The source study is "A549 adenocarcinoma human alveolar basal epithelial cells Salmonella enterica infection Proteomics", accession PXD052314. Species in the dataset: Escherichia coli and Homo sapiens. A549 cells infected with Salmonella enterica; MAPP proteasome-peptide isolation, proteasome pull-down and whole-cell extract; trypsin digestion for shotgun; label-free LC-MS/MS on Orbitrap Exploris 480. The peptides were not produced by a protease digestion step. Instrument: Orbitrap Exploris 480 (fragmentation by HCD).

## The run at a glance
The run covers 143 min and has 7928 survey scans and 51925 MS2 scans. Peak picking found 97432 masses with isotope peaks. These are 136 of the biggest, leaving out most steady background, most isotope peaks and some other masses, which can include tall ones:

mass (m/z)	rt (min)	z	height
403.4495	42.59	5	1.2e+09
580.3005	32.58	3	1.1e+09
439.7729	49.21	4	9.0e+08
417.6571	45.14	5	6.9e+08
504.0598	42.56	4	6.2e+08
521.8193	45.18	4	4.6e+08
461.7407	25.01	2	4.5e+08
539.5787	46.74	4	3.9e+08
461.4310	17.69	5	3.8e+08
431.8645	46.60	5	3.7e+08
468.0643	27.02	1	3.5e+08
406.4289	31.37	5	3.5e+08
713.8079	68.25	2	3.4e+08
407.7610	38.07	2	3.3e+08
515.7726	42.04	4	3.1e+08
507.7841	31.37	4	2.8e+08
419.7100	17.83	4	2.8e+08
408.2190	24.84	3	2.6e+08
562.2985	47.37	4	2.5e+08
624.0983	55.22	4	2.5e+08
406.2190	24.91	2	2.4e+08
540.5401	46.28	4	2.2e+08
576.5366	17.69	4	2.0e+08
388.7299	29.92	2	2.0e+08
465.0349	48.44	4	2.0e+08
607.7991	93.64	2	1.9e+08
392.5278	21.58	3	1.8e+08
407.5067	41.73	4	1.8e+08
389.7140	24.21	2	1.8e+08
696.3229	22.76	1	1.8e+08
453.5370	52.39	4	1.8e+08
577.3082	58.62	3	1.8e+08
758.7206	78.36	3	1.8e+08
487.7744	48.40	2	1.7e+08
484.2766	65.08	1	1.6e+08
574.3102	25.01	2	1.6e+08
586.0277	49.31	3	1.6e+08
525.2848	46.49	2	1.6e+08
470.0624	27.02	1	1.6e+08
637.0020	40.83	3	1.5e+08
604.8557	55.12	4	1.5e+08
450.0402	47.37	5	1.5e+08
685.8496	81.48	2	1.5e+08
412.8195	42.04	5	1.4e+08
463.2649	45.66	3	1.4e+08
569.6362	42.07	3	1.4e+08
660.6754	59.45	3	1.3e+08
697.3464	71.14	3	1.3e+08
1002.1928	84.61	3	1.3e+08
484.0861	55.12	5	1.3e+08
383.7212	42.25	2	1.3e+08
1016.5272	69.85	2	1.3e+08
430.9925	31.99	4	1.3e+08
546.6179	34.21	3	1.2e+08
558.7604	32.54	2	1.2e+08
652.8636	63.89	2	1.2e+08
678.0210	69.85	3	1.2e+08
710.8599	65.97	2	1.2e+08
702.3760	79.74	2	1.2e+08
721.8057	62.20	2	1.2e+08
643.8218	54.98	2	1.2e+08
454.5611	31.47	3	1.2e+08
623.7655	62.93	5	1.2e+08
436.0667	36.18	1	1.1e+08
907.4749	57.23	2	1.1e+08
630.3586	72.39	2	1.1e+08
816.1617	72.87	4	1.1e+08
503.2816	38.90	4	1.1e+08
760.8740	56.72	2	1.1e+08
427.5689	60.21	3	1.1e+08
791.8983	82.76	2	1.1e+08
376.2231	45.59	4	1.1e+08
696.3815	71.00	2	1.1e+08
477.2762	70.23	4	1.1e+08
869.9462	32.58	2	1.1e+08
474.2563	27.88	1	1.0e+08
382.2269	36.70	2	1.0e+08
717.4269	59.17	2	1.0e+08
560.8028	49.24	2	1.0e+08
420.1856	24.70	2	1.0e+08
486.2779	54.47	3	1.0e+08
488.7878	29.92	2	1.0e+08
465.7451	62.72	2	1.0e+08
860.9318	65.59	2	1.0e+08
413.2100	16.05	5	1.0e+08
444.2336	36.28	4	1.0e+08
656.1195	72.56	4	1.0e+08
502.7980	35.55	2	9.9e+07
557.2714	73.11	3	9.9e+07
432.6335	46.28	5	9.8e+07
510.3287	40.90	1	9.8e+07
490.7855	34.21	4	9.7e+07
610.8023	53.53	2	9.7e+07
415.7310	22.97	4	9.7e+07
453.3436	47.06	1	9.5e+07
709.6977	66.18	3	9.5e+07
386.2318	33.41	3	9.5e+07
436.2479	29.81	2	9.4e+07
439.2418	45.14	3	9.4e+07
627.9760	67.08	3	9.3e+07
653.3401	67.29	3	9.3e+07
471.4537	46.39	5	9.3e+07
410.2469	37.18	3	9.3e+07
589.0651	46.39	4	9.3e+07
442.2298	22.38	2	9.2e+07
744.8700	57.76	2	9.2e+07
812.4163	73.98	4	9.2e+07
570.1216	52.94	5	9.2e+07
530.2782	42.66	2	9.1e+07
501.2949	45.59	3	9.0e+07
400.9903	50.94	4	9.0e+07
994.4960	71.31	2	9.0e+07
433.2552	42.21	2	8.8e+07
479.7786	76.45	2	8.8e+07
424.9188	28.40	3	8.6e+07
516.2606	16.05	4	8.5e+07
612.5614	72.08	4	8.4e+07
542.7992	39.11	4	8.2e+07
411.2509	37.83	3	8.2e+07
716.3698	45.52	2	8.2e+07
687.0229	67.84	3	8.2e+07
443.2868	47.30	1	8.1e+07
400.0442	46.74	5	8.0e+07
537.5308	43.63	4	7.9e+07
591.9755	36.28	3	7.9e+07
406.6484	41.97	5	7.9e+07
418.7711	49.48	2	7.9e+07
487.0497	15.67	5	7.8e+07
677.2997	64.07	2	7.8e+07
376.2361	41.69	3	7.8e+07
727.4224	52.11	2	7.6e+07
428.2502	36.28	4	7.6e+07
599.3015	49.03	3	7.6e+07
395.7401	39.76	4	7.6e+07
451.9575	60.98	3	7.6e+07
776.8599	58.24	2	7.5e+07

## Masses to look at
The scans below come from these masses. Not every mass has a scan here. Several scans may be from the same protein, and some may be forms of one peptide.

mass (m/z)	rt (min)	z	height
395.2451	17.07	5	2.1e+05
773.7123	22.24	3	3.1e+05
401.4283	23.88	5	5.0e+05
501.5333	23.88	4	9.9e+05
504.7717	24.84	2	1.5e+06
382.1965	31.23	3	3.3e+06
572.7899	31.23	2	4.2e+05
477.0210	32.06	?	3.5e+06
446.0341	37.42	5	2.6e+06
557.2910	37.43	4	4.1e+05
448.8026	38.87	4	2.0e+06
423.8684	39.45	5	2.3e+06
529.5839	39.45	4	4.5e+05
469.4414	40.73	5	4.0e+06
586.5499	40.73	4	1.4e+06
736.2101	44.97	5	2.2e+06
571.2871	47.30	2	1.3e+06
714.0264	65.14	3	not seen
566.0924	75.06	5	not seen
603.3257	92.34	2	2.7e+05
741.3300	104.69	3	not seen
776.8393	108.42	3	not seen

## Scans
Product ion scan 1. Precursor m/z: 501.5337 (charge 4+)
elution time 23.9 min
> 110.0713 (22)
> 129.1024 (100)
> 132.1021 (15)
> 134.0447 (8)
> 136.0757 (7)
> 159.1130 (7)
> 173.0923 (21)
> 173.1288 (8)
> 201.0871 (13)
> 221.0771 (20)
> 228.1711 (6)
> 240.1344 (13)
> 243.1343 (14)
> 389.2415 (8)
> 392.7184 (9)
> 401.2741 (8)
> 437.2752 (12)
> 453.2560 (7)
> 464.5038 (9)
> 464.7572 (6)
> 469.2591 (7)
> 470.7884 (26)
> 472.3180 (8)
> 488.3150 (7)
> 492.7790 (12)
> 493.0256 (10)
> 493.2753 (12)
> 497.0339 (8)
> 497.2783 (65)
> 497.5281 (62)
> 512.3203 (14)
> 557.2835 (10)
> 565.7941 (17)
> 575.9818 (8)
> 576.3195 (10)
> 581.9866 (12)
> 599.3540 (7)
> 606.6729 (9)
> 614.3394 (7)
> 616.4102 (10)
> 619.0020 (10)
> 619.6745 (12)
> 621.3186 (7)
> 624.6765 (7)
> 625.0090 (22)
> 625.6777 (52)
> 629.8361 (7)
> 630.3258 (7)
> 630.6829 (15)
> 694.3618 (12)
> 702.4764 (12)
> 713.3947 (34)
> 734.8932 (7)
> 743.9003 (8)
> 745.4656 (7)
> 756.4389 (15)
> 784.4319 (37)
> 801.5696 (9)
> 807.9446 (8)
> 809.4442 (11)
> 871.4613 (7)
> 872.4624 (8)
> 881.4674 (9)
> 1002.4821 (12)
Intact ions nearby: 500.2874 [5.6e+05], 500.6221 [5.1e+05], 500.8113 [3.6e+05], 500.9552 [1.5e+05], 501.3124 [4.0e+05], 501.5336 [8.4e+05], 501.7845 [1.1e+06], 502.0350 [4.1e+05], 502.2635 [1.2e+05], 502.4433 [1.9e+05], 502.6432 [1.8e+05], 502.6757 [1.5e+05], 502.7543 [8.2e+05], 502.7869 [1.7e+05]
Sequences that fit:
- KGSLVSREASDKEKVKEL (99%)
Peaks accounted for: 132.1021 [y1]; 243.1343 [y2-H2O]; 389.2415 [y3]; 437.2752 [y7++]; 464.7572 [b9++]; 488.3150 [y4]; 497.0339 [prec-H2O++++]; 497.2783 [prec-NH3++++]; 497.5281 [prec-NH3++++ 13C]; 557.2835 [b11-NH3++]; 565.7941 [b11++]; 606.6729 [y16+++]; 616.4102 [y5]; 621.3186 [b12-NH3++]; 624.6765 [b17+++]; 625.6777 [y17+++]; 629.8361 [b12++]; 694.3618 [b13++]; 807.9446 [b15++]; 809.4442 [y14++]

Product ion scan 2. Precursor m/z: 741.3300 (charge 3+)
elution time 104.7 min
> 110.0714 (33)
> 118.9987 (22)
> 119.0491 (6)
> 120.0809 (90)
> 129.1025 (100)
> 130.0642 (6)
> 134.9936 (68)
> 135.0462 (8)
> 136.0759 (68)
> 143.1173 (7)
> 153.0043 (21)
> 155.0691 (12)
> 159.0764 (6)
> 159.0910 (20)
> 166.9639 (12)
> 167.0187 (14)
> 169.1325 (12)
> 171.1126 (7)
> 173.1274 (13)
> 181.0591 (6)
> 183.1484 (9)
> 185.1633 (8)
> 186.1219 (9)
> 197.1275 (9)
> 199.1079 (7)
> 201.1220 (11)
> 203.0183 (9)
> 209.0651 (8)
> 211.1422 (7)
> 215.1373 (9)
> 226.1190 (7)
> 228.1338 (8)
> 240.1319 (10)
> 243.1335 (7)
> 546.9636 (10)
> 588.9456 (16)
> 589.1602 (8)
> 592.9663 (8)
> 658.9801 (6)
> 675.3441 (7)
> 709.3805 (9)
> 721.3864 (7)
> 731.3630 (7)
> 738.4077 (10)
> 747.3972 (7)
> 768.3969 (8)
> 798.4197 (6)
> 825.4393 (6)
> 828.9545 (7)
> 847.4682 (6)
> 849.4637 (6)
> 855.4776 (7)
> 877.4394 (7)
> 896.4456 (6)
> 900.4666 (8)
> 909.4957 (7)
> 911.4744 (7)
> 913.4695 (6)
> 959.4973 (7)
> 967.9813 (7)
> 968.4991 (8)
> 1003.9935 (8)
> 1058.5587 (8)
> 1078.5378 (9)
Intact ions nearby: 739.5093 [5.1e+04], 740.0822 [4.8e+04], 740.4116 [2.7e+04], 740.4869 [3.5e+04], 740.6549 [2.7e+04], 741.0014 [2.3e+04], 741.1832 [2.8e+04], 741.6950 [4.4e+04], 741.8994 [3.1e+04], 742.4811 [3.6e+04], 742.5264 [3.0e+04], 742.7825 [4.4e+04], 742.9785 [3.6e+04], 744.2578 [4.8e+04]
Sequences that fit: no reliable match

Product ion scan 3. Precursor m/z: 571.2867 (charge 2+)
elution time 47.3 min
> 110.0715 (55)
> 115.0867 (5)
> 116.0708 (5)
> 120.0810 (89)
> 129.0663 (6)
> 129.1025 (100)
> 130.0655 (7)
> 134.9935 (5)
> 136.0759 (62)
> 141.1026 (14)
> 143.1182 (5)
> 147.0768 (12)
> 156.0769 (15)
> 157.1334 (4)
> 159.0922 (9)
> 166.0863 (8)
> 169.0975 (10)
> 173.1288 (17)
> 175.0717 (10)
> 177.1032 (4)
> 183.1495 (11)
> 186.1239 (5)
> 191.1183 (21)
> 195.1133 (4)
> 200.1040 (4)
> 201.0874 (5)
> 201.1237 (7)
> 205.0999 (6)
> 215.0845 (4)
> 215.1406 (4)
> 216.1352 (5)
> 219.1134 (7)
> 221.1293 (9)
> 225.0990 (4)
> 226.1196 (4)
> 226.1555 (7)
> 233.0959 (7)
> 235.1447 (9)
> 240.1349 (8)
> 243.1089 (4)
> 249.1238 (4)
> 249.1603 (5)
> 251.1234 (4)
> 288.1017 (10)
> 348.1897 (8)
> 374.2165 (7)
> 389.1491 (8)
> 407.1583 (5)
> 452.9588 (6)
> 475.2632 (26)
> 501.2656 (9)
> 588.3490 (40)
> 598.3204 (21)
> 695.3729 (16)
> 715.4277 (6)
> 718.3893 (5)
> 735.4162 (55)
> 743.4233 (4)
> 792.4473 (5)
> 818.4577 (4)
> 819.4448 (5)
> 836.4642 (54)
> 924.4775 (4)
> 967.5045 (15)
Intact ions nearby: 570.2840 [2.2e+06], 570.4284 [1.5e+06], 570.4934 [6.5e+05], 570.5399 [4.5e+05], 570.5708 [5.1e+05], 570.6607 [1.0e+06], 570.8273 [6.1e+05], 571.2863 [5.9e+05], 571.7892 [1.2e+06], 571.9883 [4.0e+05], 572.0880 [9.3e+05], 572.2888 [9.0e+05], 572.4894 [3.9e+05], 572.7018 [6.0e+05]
Sequences that fit:
- SSMTFLTRQA (99%)
Peaks accounted for: 120.0810 [imm(F)]; 147.0768 [a2]; 175.0717 [b2]; 200.1040 [y2-H2O]; 201.0874 [y2-NH3]; 288.1017 [b3-H2O]; 374.2165 [y3]; 389.1491 [b4-H2O]; 407.1583 [b4]; 475.2632 [y4]; 588.3490 [y5]; 718.3893 [y6-NH3]; 735.4162 [y6]; 818.4577 [y7-H2O]; 819.4448 [y7-NH3]; 836.4642 [y7]; 967.5045 [y8]

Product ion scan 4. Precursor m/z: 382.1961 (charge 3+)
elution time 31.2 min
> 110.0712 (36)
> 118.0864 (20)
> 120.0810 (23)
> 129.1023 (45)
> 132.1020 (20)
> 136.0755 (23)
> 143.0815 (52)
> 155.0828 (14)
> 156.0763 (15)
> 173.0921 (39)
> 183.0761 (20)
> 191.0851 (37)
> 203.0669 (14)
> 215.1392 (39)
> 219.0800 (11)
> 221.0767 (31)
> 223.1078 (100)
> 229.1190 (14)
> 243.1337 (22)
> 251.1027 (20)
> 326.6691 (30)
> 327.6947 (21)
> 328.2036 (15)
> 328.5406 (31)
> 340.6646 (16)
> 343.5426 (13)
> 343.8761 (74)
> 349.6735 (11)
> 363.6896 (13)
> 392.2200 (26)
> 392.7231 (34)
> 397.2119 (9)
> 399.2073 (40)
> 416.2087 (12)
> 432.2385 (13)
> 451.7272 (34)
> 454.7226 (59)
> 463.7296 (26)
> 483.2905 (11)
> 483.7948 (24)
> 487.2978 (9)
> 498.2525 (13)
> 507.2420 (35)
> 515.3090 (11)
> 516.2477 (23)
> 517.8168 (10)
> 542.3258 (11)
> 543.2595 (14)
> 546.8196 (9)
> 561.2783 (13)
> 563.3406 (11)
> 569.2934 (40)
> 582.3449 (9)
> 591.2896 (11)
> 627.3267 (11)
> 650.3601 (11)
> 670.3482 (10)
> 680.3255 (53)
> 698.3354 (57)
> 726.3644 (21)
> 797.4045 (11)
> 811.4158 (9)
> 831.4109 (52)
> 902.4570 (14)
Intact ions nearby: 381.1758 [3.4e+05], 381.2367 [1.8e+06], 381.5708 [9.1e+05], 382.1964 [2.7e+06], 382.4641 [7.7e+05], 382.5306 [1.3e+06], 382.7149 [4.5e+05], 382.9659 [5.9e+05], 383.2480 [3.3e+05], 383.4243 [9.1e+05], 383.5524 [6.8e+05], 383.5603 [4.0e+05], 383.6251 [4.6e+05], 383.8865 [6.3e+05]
Sequences that fit:
- LEQPTELDSL (99%)
Peaks accounted for: 132.1020 [y1]; 215.1392 [a2]; 243.1337 [b2]; 569.2934 [b5]; 680.3255 [b6-H2O]; 698.3354 [b6]; 811.4158 [b7]

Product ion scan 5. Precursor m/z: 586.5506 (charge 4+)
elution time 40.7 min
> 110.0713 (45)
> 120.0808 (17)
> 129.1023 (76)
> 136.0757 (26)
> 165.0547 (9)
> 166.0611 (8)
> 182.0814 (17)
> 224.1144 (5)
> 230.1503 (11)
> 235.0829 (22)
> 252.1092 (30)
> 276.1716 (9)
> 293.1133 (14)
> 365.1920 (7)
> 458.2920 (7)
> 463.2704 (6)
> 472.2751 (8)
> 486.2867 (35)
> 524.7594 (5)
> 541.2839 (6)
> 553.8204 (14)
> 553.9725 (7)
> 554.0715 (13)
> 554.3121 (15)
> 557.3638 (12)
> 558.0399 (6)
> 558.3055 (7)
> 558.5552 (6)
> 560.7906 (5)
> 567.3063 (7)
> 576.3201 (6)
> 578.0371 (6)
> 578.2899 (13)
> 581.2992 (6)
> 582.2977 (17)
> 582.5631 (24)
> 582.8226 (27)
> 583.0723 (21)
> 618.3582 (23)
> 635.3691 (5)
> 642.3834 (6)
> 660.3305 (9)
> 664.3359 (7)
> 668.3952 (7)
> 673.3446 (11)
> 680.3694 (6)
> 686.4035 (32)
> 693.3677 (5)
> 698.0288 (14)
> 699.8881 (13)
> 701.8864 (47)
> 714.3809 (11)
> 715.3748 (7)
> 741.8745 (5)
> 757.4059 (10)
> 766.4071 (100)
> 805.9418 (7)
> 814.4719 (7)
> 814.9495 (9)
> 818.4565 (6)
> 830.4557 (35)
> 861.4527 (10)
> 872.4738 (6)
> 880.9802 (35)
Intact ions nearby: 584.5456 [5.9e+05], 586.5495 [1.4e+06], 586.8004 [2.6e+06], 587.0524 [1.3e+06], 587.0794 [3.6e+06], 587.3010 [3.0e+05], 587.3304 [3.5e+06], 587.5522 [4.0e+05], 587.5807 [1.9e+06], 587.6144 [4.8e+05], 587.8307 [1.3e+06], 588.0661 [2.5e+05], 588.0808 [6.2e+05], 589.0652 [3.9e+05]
Sequences that fit:
- NHLFHRENLPSHFKFKEY (90%)
Peaks accounted for: 110.0713 [imm(H)]; 120.0808 [imm(F)]; 136.0757 [imm(Y)]; 182.0814 [y1]; 224.1144 [a2]; 235.0829 [b2-NH3]; 252.1092 [b2]; 293.1133 [y2-H2O]; 365.1920 [b3]; 524.7594 [b8++]; 558.0399 [y17++++]; 581.2992 [b9++]; 582.2977 [prec-NH3++++]; 660.3305 [y15+++]; 664.3359 [b11-H2O++]; 673.3446 [b11++]; 698.0288 [y16+++]; 714.3809 [y5]; 741.8745 [b12++]; 861.4527 [y6]

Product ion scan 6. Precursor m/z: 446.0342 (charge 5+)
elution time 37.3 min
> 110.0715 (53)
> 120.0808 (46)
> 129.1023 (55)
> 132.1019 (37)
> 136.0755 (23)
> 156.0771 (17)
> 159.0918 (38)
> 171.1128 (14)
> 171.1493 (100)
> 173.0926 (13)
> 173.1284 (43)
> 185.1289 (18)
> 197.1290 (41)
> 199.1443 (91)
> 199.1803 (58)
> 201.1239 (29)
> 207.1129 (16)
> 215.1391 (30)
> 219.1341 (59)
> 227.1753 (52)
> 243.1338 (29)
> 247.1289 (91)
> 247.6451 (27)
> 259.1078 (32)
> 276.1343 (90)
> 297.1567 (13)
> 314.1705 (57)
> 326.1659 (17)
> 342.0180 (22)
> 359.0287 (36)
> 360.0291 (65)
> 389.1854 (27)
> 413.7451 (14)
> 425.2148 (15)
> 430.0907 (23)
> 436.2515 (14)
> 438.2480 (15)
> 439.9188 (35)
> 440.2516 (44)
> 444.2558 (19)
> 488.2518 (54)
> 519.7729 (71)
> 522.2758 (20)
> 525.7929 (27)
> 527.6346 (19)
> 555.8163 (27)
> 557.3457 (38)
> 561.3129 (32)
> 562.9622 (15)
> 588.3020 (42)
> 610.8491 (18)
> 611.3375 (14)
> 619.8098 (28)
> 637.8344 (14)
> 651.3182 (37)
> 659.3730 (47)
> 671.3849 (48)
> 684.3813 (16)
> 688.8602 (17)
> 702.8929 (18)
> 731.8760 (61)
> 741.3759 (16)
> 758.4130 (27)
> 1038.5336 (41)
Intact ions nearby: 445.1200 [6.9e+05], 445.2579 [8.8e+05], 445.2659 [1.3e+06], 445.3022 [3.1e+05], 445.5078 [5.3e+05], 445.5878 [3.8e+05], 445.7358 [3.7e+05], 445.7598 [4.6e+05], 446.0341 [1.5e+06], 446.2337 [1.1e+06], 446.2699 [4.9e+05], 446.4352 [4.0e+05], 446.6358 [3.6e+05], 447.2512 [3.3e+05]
Sequences that fit:
- KHGAGAEISTVHPEQYAKRF (90%)
Peaks accounted for: 110.0715 [imm(H)]; 120.0808 [imm(F)]; 136.0755 [imm(Y)]; 314.1705 [int AEI]; 326.1659 [b7++]; 425.2148 [int STVH]; 488.2518 [y12+++]; 519.7729 [y8++]; 522.2758 [b6]; 588.3020 [y9++]; 637.8344 [y10++]; 651.3182 [b7]; 684.3813 [y5]; 731.8760 [y12++]; 1038.5336 [y8]

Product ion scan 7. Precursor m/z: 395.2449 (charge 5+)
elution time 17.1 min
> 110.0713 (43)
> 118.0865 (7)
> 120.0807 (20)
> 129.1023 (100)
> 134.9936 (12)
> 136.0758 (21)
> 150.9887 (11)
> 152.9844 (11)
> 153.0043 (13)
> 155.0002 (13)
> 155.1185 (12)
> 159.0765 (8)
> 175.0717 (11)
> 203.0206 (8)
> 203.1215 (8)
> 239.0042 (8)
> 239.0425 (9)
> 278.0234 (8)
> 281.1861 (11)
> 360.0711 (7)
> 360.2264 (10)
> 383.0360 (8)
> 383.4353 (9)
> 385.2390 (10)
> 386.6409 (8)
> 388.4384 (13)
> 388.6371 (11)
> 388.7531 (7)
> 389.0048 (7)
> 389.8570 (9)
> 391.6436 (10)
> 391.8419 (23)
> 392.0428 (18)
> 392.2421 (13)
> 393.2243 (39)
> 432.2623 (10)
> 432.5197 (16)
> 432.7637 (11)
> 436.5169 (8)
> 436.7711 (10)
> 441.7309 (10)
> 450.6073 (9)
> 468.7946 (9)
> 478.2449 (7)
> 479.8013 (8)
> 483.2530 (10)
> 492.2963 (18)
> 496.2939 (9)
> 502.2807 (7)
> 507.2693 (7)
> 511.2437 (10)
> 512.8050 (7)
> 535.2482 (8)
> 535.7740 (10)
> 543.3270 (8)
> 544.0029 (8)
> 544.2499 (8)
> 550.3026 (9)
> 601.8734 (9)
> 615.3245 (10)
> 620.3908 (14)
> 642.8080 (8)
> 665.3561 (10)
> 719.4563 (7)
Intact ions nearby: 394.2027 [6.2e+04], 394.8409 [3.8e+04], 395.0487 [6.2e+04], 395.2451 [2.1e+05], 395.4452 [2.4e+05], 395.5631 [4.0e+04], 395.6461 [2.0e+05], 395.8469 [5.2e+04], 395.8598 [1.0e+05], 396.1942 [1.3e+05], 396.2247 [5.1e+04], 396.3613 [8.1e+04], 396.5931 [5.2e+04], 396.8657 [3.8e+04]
Sequences that fit:
- TKKKHFVQQKVKVFRA (90%)
Peaks accounted for: 110.0713 [imm(H)]; 120.0807 [imm(F)]; 391.6436 [prec-H2O^5]; 391.8419 [prec-NH3^5]; 392.0428 [prec-NH3^5 13C]; 392.2421 [prec-NH3^5 13C2]; 393.2243 [y3]; 450.6073 [y11+++]; 479.8013 [y8-NH3++]; 492.2963 [y4]; 496.2939 [y12+++]; 601.8734 [y10++]; 620.3908 [y5]; 719.4563 [y6]

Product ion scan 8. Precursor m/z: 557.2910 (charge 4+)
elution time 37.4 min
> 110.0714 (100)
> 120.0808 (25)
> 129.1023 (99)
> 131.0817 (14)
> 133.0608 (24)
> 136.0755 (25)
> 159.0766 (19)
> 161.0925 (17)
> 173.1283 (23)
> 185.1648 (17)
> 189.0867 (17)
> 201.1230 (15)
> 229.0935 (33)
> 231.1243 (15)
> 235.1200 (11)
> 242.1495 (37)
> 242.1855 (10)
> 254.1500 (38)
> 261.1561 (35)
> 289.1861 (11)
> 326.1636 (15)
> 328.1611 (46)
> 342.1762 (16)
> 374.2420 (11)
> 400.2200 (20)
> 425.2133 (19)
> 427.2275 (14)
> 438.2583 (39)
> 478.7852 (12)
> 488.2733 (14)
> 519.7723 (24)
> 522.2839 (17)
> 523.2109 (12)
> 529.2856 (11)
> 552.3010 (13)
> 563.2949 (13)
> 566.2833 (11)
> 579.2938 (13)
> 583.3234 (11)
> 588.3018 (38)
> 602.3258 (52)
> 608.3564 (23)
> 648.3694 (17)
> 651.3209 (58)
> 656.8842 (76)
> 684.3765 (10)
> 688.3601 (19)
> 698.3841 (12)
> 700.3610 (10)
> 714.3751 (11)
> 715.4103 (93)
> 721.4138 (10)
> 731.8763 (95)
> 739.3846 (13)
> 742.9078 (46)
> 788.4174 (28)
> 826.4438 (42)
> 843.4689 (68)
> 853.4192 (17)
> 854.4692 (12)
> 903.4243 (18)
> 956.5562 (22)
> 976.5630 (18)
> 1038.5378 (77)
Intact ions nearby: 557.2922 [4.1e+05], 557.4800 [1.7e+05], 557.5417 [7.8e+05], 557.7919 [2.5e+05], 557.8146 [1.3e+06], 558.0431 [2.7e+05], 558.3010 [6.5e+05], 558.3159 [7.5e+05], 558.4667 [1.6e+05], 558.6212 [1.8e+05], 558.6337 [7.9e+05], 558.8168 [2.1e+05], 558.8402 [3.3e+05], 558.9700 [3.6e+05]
Same neutral mass as scan 6, in a different charge state and at about the same time. Recurring here: that scan's b6, b7, b7++, y5, y8, y8++, y9++ and y12++.
Sequences that fit:
- KHGAGAEISTVHPEQYAKRF (90%)
Peaks accounted for: 110.0714 [imm(H)]; 120.0808 [imm(F)]; 136.0755 [imm(Y)]; 326.1636 [b7++]; 425.2133 [int STVH]; 519.7723 [y8++]; 522.2839 [b6]; 579.2938 [y9-H2O++]; 588.3018 [y9++]; 651.3209 [b7]; 684.3765 [y5]; 688.3601 [y11++]; 731.8763 [y12++]; 788.4174 [y13++]; 853.4192 [b16++]; 1038.5378 [y8]

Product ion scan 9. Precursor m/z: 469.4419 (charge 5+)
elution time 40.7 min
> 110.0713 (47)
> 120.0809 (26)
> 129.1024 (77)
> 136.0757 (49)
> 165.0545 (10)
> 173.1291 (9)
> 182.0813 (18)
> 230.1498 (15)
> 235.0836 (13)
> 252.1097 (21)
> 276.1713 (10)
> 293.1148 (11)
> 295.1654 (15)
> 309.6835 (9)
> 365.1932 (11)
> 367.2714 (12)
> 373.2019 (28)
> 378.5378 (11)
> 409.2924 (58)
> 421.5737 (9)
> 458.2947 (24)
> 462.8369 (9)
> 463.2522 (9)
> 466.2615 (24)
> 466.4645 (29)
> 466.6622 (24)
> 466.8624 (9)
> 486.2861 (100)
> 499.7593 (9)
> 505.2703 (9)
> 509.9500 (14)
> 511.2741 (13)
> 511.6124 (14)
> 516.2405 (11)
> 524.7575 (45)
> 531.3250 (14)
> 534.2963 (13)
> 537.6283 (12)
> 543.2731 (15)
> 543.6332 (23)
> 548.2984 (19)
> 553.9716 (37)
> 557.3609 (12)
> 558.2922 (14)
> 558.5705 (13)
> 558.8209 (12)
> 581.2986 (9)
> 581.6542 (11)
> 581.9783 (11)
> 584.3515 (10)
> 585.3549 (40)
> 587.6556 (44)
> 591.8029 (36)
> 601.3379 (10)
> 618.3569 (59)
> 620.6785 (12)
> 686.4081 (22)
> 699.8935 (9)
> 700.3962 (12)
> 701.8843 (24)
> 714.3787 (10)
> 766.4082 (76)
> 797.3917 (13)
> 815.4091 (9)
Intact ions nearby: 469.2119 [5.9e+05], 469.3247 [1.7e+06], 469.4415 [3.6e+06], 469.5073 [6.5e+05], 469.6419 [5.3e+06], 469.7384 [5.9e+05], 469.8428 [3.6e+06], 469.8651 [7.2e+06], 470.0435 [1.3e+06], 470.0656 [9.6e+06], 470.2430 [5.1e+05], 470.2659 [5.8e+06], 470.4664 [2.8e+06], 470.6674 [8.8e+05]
The same neutral mass as scan 5, in a different charge state and at about the same time. Shared peaks include that scan's b2, b3, b8++, b9++, y1 and y5.
Sequences that fit:
- NHLFHRENLPSHFKFKEY (90%)
Peaks accounted for: 110.0713 [imm(H)]; 120.0809 [imm(F)]; 136.0757 [imm(Y)]; 182.0813 [y1]; 235.0836 [b2-NH3]; 252.1097 [b2]; 293.1148 [y2-H2O]; 365.1932 [b3]; 499.7593 [y7++]; 516.2405 [b8-NH3++]; 524.7575 [b8++]; 543.2731 [y8++]; 581.2986 [b9++]; 591.8029 [y9++]; 714.3787 [y5]; 815.4091 [b13++]
Probable second peptide in the scan: RICIVTKEGIREETVSLRKD [z=5] - 373.2019 [b3]; 486.2861 [b4]; 531.3250 [y4]; 585.3549 [b5]; 618.3569 [y5]

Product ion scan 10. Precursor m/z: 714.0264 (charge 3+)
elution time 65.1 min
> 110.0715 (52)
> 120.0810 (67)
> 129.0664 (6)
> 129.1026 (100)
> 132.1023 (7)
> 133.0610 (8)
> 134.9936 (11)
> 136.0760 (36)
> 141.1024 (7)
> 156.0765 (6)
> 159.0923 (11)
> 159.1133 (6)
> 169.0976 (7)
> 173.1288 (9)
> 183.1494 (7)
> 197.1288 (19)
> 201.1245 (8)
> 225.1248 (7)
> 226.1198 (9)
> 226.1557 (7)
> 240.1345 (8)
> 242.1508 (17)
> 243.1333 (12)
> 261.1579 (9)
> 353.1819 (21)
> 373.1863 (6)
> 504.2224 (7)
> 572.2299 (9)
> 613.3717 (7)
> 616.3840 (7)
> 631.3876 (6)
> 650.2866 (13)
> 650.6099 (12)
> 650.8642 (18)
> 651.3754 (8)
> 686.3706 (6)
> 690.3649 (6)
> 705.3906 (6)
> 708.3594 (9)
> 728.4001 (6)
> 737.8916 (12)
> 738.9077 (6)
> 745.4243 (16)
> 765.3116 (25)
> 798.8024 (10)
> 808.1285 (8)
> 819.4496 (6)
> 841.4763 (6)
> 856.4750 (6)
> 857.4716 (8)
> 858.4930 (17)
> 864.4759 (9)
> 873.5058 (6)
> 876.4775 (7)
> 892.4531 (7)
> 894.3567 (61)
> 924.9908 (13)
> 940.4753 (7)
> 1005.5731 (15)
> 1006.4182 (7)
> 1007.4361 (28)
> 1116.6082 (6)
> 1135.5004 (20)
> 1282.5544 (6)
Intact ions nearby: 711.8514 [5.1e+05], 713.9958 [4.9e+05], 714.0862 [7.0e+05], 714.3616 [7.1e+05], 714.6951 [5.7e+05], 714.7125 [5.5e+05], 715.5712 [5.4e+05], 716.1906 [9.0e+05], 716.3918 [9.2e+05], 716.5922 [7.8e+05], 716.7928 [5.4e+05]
Sequences that fit:
- [Acetyl]-SRSYNDELQFLEKINKN (99%)
Peaks accounted for: 120.0810 [imm(F)]; 133.0610 [y1]; 136.0760 [imm(Y)]; 225.1248 [int EL-H2O]; 242.1508 [int LQ]; 243.1333 [int EL]; 261.1579 [y2]; 373.1863 [b3]; 504.2224 [b8++]; 616.3840 [y5]; 650.2866 [b5]; 708.3594 [prec-NH3+++]; 728.4001 [y6-NH3]; 745.4243 [y6]; 765.3116 [b6]; 841.4763 [y7-NH3]; 858.4930 [y7]; 894.3567 [b7]; 940.4753 [b15++]; 1005.5731 [y8]; 1007.4361 [b8]; 1116.6082 [y9-NH3]; 1135.5004 [b9]; 1282.5544 [b10]

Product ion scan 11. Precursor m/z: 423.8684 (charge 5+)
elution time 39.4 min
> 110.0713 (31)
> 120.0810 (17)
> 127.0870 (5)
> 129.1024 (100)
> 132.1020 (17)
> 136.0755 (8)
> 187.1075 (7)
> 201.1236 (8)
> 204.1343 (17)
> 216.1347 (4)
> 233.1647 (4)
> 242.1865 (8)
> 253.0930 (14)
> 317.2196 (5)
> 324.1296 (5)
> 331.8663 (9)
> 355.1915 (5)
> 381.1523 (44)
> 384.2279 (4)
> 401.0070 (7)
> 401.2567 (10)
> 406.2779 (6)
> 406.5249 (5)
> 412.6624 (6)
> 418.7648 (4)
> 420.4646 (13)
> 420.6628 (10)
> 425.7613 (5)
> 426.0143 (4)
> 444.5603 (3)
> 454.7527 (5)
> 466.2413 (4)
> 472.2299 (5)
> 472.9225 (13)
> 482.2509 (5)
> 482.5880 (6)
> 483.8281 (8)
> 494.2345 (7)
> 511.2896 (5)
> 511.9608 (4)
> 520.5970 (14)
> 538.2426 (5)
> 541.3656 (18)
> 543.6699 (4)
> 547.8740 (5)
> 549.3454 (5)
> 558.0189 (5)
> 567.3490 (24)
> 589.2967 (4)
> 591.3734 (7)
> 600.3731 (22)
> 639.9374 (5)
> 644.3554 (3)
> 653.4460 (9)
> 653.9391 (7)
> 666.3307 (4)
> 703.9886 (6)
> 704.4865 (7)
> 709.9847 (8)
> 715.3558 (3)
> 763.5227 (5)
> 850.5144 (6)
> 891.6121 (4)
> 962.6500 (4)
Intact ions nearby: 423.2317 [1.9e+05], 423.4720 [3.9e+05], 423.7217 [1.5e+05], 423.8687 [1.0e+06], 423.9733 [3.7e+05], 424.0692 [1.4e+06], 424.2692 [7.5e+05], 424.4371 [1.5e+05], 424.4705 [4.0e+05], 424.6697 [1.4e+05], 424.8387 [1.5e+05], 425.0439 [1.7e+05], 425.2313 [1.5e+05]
Sequences that fit:
- HDAGISKKAIKLRPIAVIKG (99%)
Peaks accounted for: 110.0713 [imm(H)]; 187.1075 [y2-NH3]; 201.1236 [int IS]; 204.1343 [y2]; 216.1347 [int SK]; 242.1865 [int IK]; 253.0930 [b2]; 317.2196 [y3]; 324.1296 [b3]; 381.1523 [b4]; 418.7648 [y8-NH3++]; 420.4646 [prec-NH3^5]; 420.6628 [prec-NH3^5 13C]; 454.7527 [b9++]; 466.2413 [a5]; 483.8281 [y9++]; 494.2345 [b5]; 511.2896 [b10++]; 541.3656 [y15+++]; 543.6699 [b15+++]; 547.8740 [y10++]; 567.3490 [b16+++]; 600.3731 [b17+++]; 639.9374 [y12++]; 703.9886 [y13++]; 704.4865 [y13++ 13C]; 850.5144 [b16++]

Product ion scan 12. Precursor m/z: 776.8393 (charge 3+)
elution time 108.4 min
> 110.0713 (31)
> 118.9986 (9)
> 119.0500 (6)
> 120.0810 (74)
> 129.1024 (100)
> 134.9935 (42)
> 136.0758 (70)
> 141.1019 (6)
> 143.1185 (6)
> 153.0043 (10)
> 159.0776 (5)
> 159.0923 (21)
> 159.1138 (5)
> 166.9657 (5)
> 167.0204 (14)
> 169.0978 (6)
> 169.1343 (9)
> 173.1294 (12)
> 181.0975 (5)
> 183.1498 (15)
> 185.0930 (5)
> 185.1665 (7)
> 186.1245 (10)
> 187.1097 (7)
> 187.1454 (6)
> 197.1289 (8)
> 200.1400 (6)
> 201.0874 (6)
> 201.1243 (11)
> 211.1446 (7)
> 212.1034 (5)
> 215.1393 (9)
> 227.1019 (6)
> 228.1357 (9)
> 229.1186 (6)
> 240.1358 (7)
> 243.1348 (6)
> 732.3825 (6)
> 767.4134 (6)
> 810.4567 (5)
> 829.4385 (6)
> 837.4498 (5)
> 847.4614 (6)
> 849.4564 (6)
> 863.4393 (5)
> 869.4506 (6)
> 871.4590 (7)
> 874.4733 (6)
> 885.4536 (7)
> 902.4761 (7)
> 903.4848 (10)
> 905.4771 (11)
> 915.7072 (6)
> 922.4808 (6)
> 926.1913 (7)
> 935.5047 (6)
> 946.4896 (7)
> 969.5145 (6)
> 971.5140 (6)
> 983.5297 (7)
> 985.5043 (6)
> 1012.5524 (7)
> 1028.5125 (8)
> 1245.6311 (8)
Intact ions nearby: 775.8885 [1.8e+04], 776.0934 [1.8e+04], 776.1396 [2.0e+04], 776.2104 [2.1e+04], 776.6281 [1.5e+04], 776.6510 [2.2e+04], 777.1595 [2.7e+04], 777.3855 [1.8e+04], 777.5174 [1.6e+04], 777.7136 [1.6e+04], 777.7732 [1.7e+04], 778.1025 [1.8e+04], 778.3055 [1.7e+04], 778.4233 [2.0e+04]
Sequences that fit: unknown

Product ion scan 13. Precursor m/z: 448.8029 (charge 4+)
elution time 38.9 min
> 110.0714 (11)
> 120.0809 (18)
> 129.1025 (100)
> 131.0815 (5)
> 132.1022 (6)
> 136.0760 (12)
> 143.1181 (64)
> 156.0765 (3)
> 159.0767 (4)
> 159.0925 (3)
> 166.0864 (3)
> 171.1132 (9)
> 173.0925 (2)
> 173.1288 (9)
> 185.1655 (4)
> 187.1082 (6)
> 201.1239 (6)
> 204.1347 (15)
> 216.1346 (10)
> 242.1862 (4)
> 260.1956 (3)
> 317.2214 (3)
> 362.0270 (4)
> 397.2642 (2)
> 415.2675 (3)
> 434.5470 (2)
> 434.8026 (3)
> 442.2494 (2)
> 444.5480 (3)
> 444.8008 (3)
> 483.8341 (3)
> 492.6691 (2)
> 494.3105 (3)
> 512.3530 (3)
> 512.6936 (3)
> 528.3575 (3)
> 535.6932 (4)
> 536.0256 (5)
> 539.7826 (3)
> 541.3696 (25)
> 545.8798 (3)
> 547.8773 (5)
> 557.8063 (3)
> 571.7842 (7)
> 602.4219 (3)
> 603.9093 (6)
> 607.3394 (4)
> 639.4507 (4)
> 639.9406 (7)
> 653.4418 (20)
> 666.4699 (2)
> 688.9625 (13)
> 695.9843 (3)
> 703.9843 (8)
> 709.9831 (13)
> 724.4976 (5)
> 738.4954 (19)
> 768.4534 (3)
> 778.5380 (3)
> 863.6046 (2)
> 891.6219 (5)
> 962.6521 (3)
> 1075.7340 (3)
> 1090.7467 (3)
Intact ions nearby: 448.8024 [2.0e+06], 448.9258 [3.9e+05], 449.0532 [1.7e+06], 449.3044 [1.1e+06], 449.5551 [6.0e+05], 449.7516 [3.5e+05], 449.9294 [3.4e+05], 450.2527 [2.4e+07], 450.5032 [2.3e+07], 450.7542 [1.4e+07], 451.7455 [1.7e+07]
Against scan 11, this peptide measures about 323.12 Da lighter. Shared peaks include that scan's y2, y3, y9++, y10++, y12++, y13++ and y15+++. Moved by the same mass, divided by the ion's charge: scan 11's b5 to 171.1132 (b2 here), b16++ to 688.9625 (b13++ here), b17+++ to 492.6691 (b14+++ here).
Sequences that fit:
- GISKKAIKLRPIAVIKG (99%)
Peaks accounted for: 143.1181 [a2]; 171.1132 [b2]; 187.1082 [y2-NH3]; 204.1347 [y2]; 317.2214 [y3]; 415.2675 [int SKKA]; 434.5470 [y16++++]; 444.5480 [prec-NH3++++]; 444.8008 [prec-NH3++++ 13C]; 483.8341 [y9++]; 492.6691 [b14+++]; 512.3530 [y14+++]; 541.3696 [y15+++]; 547.8773 [y10++]; 639.9406 [y12++]; 653.4418 [b12++]; 688.9625 [b13++]; 703.9843 [y13++]; 738.4954 [b14++]

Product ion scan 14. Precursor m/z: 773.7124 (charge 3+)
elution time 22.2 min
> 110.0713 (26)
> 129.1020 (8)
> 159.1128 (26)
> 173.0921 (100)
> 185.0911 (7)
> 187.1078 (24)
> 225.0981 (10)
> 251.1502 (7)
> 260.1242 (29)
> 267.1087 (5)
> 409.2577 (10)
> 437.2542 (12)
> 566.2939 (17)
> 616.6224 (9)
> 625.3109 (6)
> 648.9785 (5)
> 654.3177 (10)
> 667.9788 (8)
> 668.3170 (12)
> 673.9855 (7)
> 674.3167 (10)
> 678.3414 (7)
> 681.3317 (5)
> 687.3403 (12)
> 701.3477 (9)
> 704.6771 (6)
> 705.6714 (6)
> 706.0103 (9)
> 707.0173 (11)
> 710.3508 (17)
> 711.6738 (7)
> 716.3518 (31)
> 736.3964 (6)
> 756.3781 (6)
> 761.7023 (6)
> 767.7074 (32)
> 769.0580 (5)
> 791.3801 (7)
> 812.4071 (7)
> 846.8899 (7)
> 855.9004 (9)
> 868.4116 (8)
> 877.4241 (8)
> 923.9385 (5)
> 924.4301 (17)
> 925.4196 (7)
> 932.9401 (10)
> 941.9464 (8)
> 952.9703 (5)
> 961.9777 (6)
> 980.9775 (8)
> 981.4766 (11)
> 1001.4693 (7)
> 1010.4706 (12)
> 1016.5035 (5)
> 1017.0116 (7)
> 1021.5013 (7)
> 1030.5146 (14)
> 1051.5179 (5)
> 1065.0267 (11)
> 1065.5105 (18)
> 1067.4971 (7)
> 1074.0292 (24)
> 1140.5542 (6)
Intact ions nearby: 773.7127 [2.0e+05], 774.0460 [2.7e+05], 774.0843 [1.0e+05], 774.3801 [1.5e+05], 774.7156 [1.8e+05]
Sequences that fit: no peptide assigned

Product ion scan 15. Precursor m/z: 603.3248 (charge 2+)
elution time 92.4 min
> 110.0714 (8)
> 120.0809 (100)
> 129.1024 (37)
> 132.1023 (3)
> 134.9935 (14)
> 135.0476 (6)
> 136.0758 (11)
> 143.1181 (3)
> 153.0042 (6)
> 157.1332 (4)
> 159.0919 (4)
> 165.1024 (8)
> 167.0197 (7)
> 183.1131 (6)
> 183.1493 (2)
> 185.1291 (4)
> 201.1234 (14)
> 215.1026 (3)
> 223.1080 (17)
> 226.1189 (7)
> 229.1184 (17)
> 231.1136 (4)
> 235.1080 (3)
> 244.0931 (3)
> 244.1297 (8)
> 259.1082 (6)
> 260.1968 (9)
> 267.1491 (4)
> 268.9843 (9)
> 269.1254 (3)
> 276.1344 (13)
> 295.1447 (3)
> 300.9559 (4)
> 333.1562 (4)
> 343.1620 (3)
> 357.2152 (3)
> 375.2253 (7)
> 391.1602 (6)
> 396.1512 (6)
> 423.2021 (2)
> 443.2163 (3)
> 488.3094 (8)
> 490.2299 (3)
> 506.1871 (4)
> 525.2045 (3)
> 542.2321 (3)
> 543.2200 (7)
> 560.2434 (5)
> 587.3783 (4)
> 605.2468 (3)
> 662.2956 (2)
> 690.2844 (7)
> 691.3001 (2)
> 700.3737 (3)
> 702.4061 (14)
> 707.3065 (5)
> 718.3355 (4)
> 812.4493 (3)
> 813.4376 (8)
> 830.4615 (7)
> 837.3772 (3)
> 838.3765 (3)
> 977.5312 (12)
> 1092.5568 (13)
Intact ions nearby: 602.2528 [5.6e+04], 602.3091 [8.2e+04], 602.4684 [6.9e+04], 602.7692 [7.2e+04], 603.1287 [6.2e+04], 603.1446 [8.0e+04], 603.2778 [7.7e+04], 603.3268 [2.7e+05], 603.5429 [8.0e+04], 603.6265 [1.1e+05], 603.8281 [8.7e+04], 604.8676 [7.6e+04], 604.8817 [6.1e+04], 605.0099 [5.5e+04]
Sequences that fit:
- LDFQDVLDKL (99%)
Peaks accounted for: 120.0809 [imm(F)]; 132.1023 [y1]; 201.1234 [a2]; 215.1026 [int DV]; 229.1184 [b2]; 244.0931 [int QD]; 244.1297 [int DK]; 260.1968 [y2]; 276.1344 [int FQ]; 343.1620 [int QDV]; 357.2152 [y3-H2O]; 375.2253 [y3]; 391.1602 [int DFQ]; 443.2163 [int DVLD]; 488.3094 [y4]; 490.2299 [int FQDV]; 506.1871 [int DFQD]; 587.3783 [y5]; 702.4061 [y6]; 718.3355 [b6]; 812.4493 [y7-H2O]; 813.4376 [y7-NH3]; 830.4615 [y7]; 977.5312 [y8]; 1092.5568 [y9]

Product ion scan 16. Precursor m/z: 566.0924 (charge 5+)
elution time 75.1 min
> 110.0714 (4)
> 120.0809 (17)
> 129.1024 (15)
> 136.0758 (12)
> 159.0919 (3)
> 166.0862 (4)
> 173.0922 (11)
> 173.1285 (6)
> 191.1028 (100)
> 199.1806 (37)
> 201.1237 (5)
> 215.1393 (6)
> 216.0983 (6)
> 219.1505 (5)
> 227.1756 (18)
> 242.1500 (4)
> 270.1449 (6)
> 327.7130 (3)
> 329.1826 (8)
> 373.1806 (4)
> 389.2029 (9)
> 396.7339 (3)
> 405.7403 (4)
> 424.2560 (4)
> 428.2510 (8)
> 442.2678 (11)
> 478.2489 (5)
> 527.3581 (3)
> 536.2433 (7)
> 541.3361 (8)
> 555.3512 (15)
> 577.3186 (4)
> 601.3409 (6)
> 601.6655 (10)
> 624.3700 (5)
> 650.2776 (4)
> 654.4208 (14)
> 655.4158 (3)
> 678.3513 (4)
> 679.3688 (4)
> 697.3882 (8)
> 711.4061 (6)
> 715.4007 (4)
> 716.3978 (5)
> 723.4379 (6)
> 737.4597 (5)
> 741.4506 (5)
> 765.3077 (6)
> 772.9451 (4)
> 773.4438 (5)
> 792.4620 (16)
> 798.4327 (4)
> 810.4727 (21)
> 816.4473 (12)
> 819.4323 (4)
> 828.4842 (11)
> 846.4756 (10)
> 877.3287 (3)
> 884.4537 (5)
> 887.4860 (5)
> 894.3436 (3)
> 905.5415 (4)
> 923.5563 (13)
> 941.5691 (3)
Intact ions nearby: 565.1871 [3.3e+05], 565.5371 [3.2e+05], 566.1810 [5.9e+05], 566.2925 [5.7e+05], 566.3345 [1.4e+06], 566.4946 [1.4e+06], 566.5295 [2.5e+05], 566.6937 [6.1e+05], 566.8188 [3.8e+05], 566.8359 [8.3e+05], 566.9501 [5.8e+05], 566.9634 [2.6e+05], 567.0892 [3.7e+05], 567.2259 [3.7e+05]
Against scan 10, the neutral mass is about 686.37 Da heavier. The peaks in common include scan 10's b3, b5, b6 and b7. Shifted by that mass: that scan's y1 to 819.4323 (y6 here).
Sequences that fit:
- [Acetyl]-SRSYNDELQFLEKINKNCWRIK (90%)
Peaks accounted for: 120.0809 [imm(F)]; 129.1024 [y1-H2O]; 136.0758 [imm(Y)]; 159.0919 [imm(W)]; 373.1806 [b3]; 536.2433 [b4]; 650.2776 [b5]; 716.3978 [y11++]; 765.3077 [b6]; 772.9451 [y12++]; 773.4438 [y12++ 13C]; 819.4323 [y6]; 846.4756 [y13++]; 877.3287 [b7-NH3]; 894.3436 [b7]
Probable second peptide in the scan: LISQIVSSITA [z=2] - 191.1028 [y2]; 227.1756 [b2]; 478.2489 [y5]; 555.3512 [b5]; 577.3186 [y6]; 741.4506 [b7]

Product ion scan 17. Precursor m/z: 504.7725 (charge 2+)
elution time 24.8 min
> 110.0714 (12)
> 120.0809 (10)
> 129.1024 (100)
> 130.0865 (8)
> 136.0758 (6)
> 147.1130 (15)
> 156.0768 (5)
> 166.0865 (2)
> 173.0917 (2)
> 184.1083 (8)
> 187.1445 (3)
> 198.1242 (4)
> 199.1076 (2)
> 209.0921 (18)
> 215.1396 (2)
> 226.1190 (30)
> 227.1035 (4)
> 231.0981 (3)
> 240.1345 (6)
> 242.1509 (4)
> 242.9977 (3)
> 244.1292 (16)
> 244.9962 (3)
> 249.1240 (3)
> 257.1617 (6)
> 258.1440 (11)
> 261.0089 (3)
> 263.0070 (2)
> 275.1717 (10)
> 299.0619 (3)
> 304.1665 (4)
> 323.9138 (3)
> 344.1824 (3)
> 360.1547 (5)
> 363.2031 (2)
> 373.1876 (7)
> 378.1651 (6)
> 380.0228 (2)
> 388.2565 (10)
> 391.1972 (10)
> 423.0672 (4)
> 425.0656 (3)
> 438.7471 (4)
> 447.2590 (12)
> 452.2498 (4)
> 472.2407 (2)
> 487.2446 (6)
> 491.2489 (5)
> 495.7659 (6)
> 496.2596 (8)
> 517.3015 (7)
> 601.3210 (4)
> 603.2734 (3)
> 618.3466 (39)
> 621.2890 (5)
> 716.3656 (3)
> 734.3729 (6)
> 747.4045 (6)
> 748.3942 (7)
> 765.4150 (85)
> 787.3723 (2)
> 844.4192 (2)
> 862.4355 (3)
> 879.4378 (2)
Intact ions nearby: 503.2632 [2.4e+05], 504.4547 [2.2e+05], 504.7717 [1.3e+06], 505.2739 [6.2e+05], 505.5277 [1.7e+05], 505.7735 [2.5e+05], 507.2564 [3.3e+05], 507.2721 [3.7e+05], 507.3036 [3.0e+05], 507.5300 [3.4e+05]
Sequences that fit: none found

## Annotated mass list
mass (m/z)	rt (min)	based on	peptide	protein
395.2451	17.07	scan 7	TKKKHFVQQKVKVFRA	PIP4K2C
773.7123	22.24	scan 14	unlabelled	-
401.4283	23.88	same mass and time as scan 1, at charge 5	KGSLVSREASDKEKVKEL	PIP4K2C
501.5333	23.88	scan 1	KGSLVSREASDKEKVKEL	PIP4K2C
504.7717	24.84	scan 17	unlabelled	-
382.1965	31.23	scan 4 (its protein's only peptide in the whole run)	LEQPTELDSL	IL22RA1 (rests on one peptide)
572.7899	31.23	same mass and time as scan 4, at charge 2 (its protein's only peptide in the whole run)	LEQPTELDSL	IL22RA1 (rests on one peptide)
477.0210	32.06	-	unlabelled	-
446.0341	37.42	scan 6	KHGAGAEISTVHPEQYAKRF	PIP4K2C
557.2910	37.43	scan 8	KHGAGAEISTVHPEQYAKRF	PIP4K2C
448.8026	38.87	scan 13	GISKKAIKLRPIAVIKG	RTCB
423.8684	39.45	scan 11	HDAGISKKAIKLRPIAVIKG	RTCB
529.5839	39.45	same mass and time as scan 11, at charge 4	HDAGISKKAIKLRPIAVIKG	RTCB
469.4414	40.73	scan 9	NHLFHRENLPSHFKFKEY	PIP4K2C
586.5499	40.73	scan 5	NHLFHRENLPSHFKFKEY	PIP4K2C
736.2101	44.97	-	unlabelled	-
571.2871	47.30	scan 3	SSMTFLTRQA	RTCB
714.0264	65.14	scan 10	[Acetyl]-SRSYNDELQFLEKINKN	RTCB
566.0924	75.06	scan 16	[Acetyl]-SRSYNDELQFLEKINKNCWRIK	RTCB
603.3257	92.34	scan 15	LDFQDVLDKL	RTCB
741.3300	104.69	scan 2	unlabelled	-
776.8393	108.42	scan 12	unlabelled	-

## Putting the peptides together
- Scans 1, 5, 6, 7, 8 and 9: 4 peptides of Phosphatidylinositol 5-phosphate 4-kinase type-2 gamma (PIP4K2C, Q8TBX8). These scans cover residues 28-43, 86-103, 220-237 and 393-412 of its 421 residues.
- Scans 3, 10, 11, 13, 15 and 16: 6 peptides of RNA-splicing ligase RtcB homolog (RTCB, Q9Y3I0). These scans cover residues 2-23, 322-331, 443-452 and 486-505 of its 505 residues.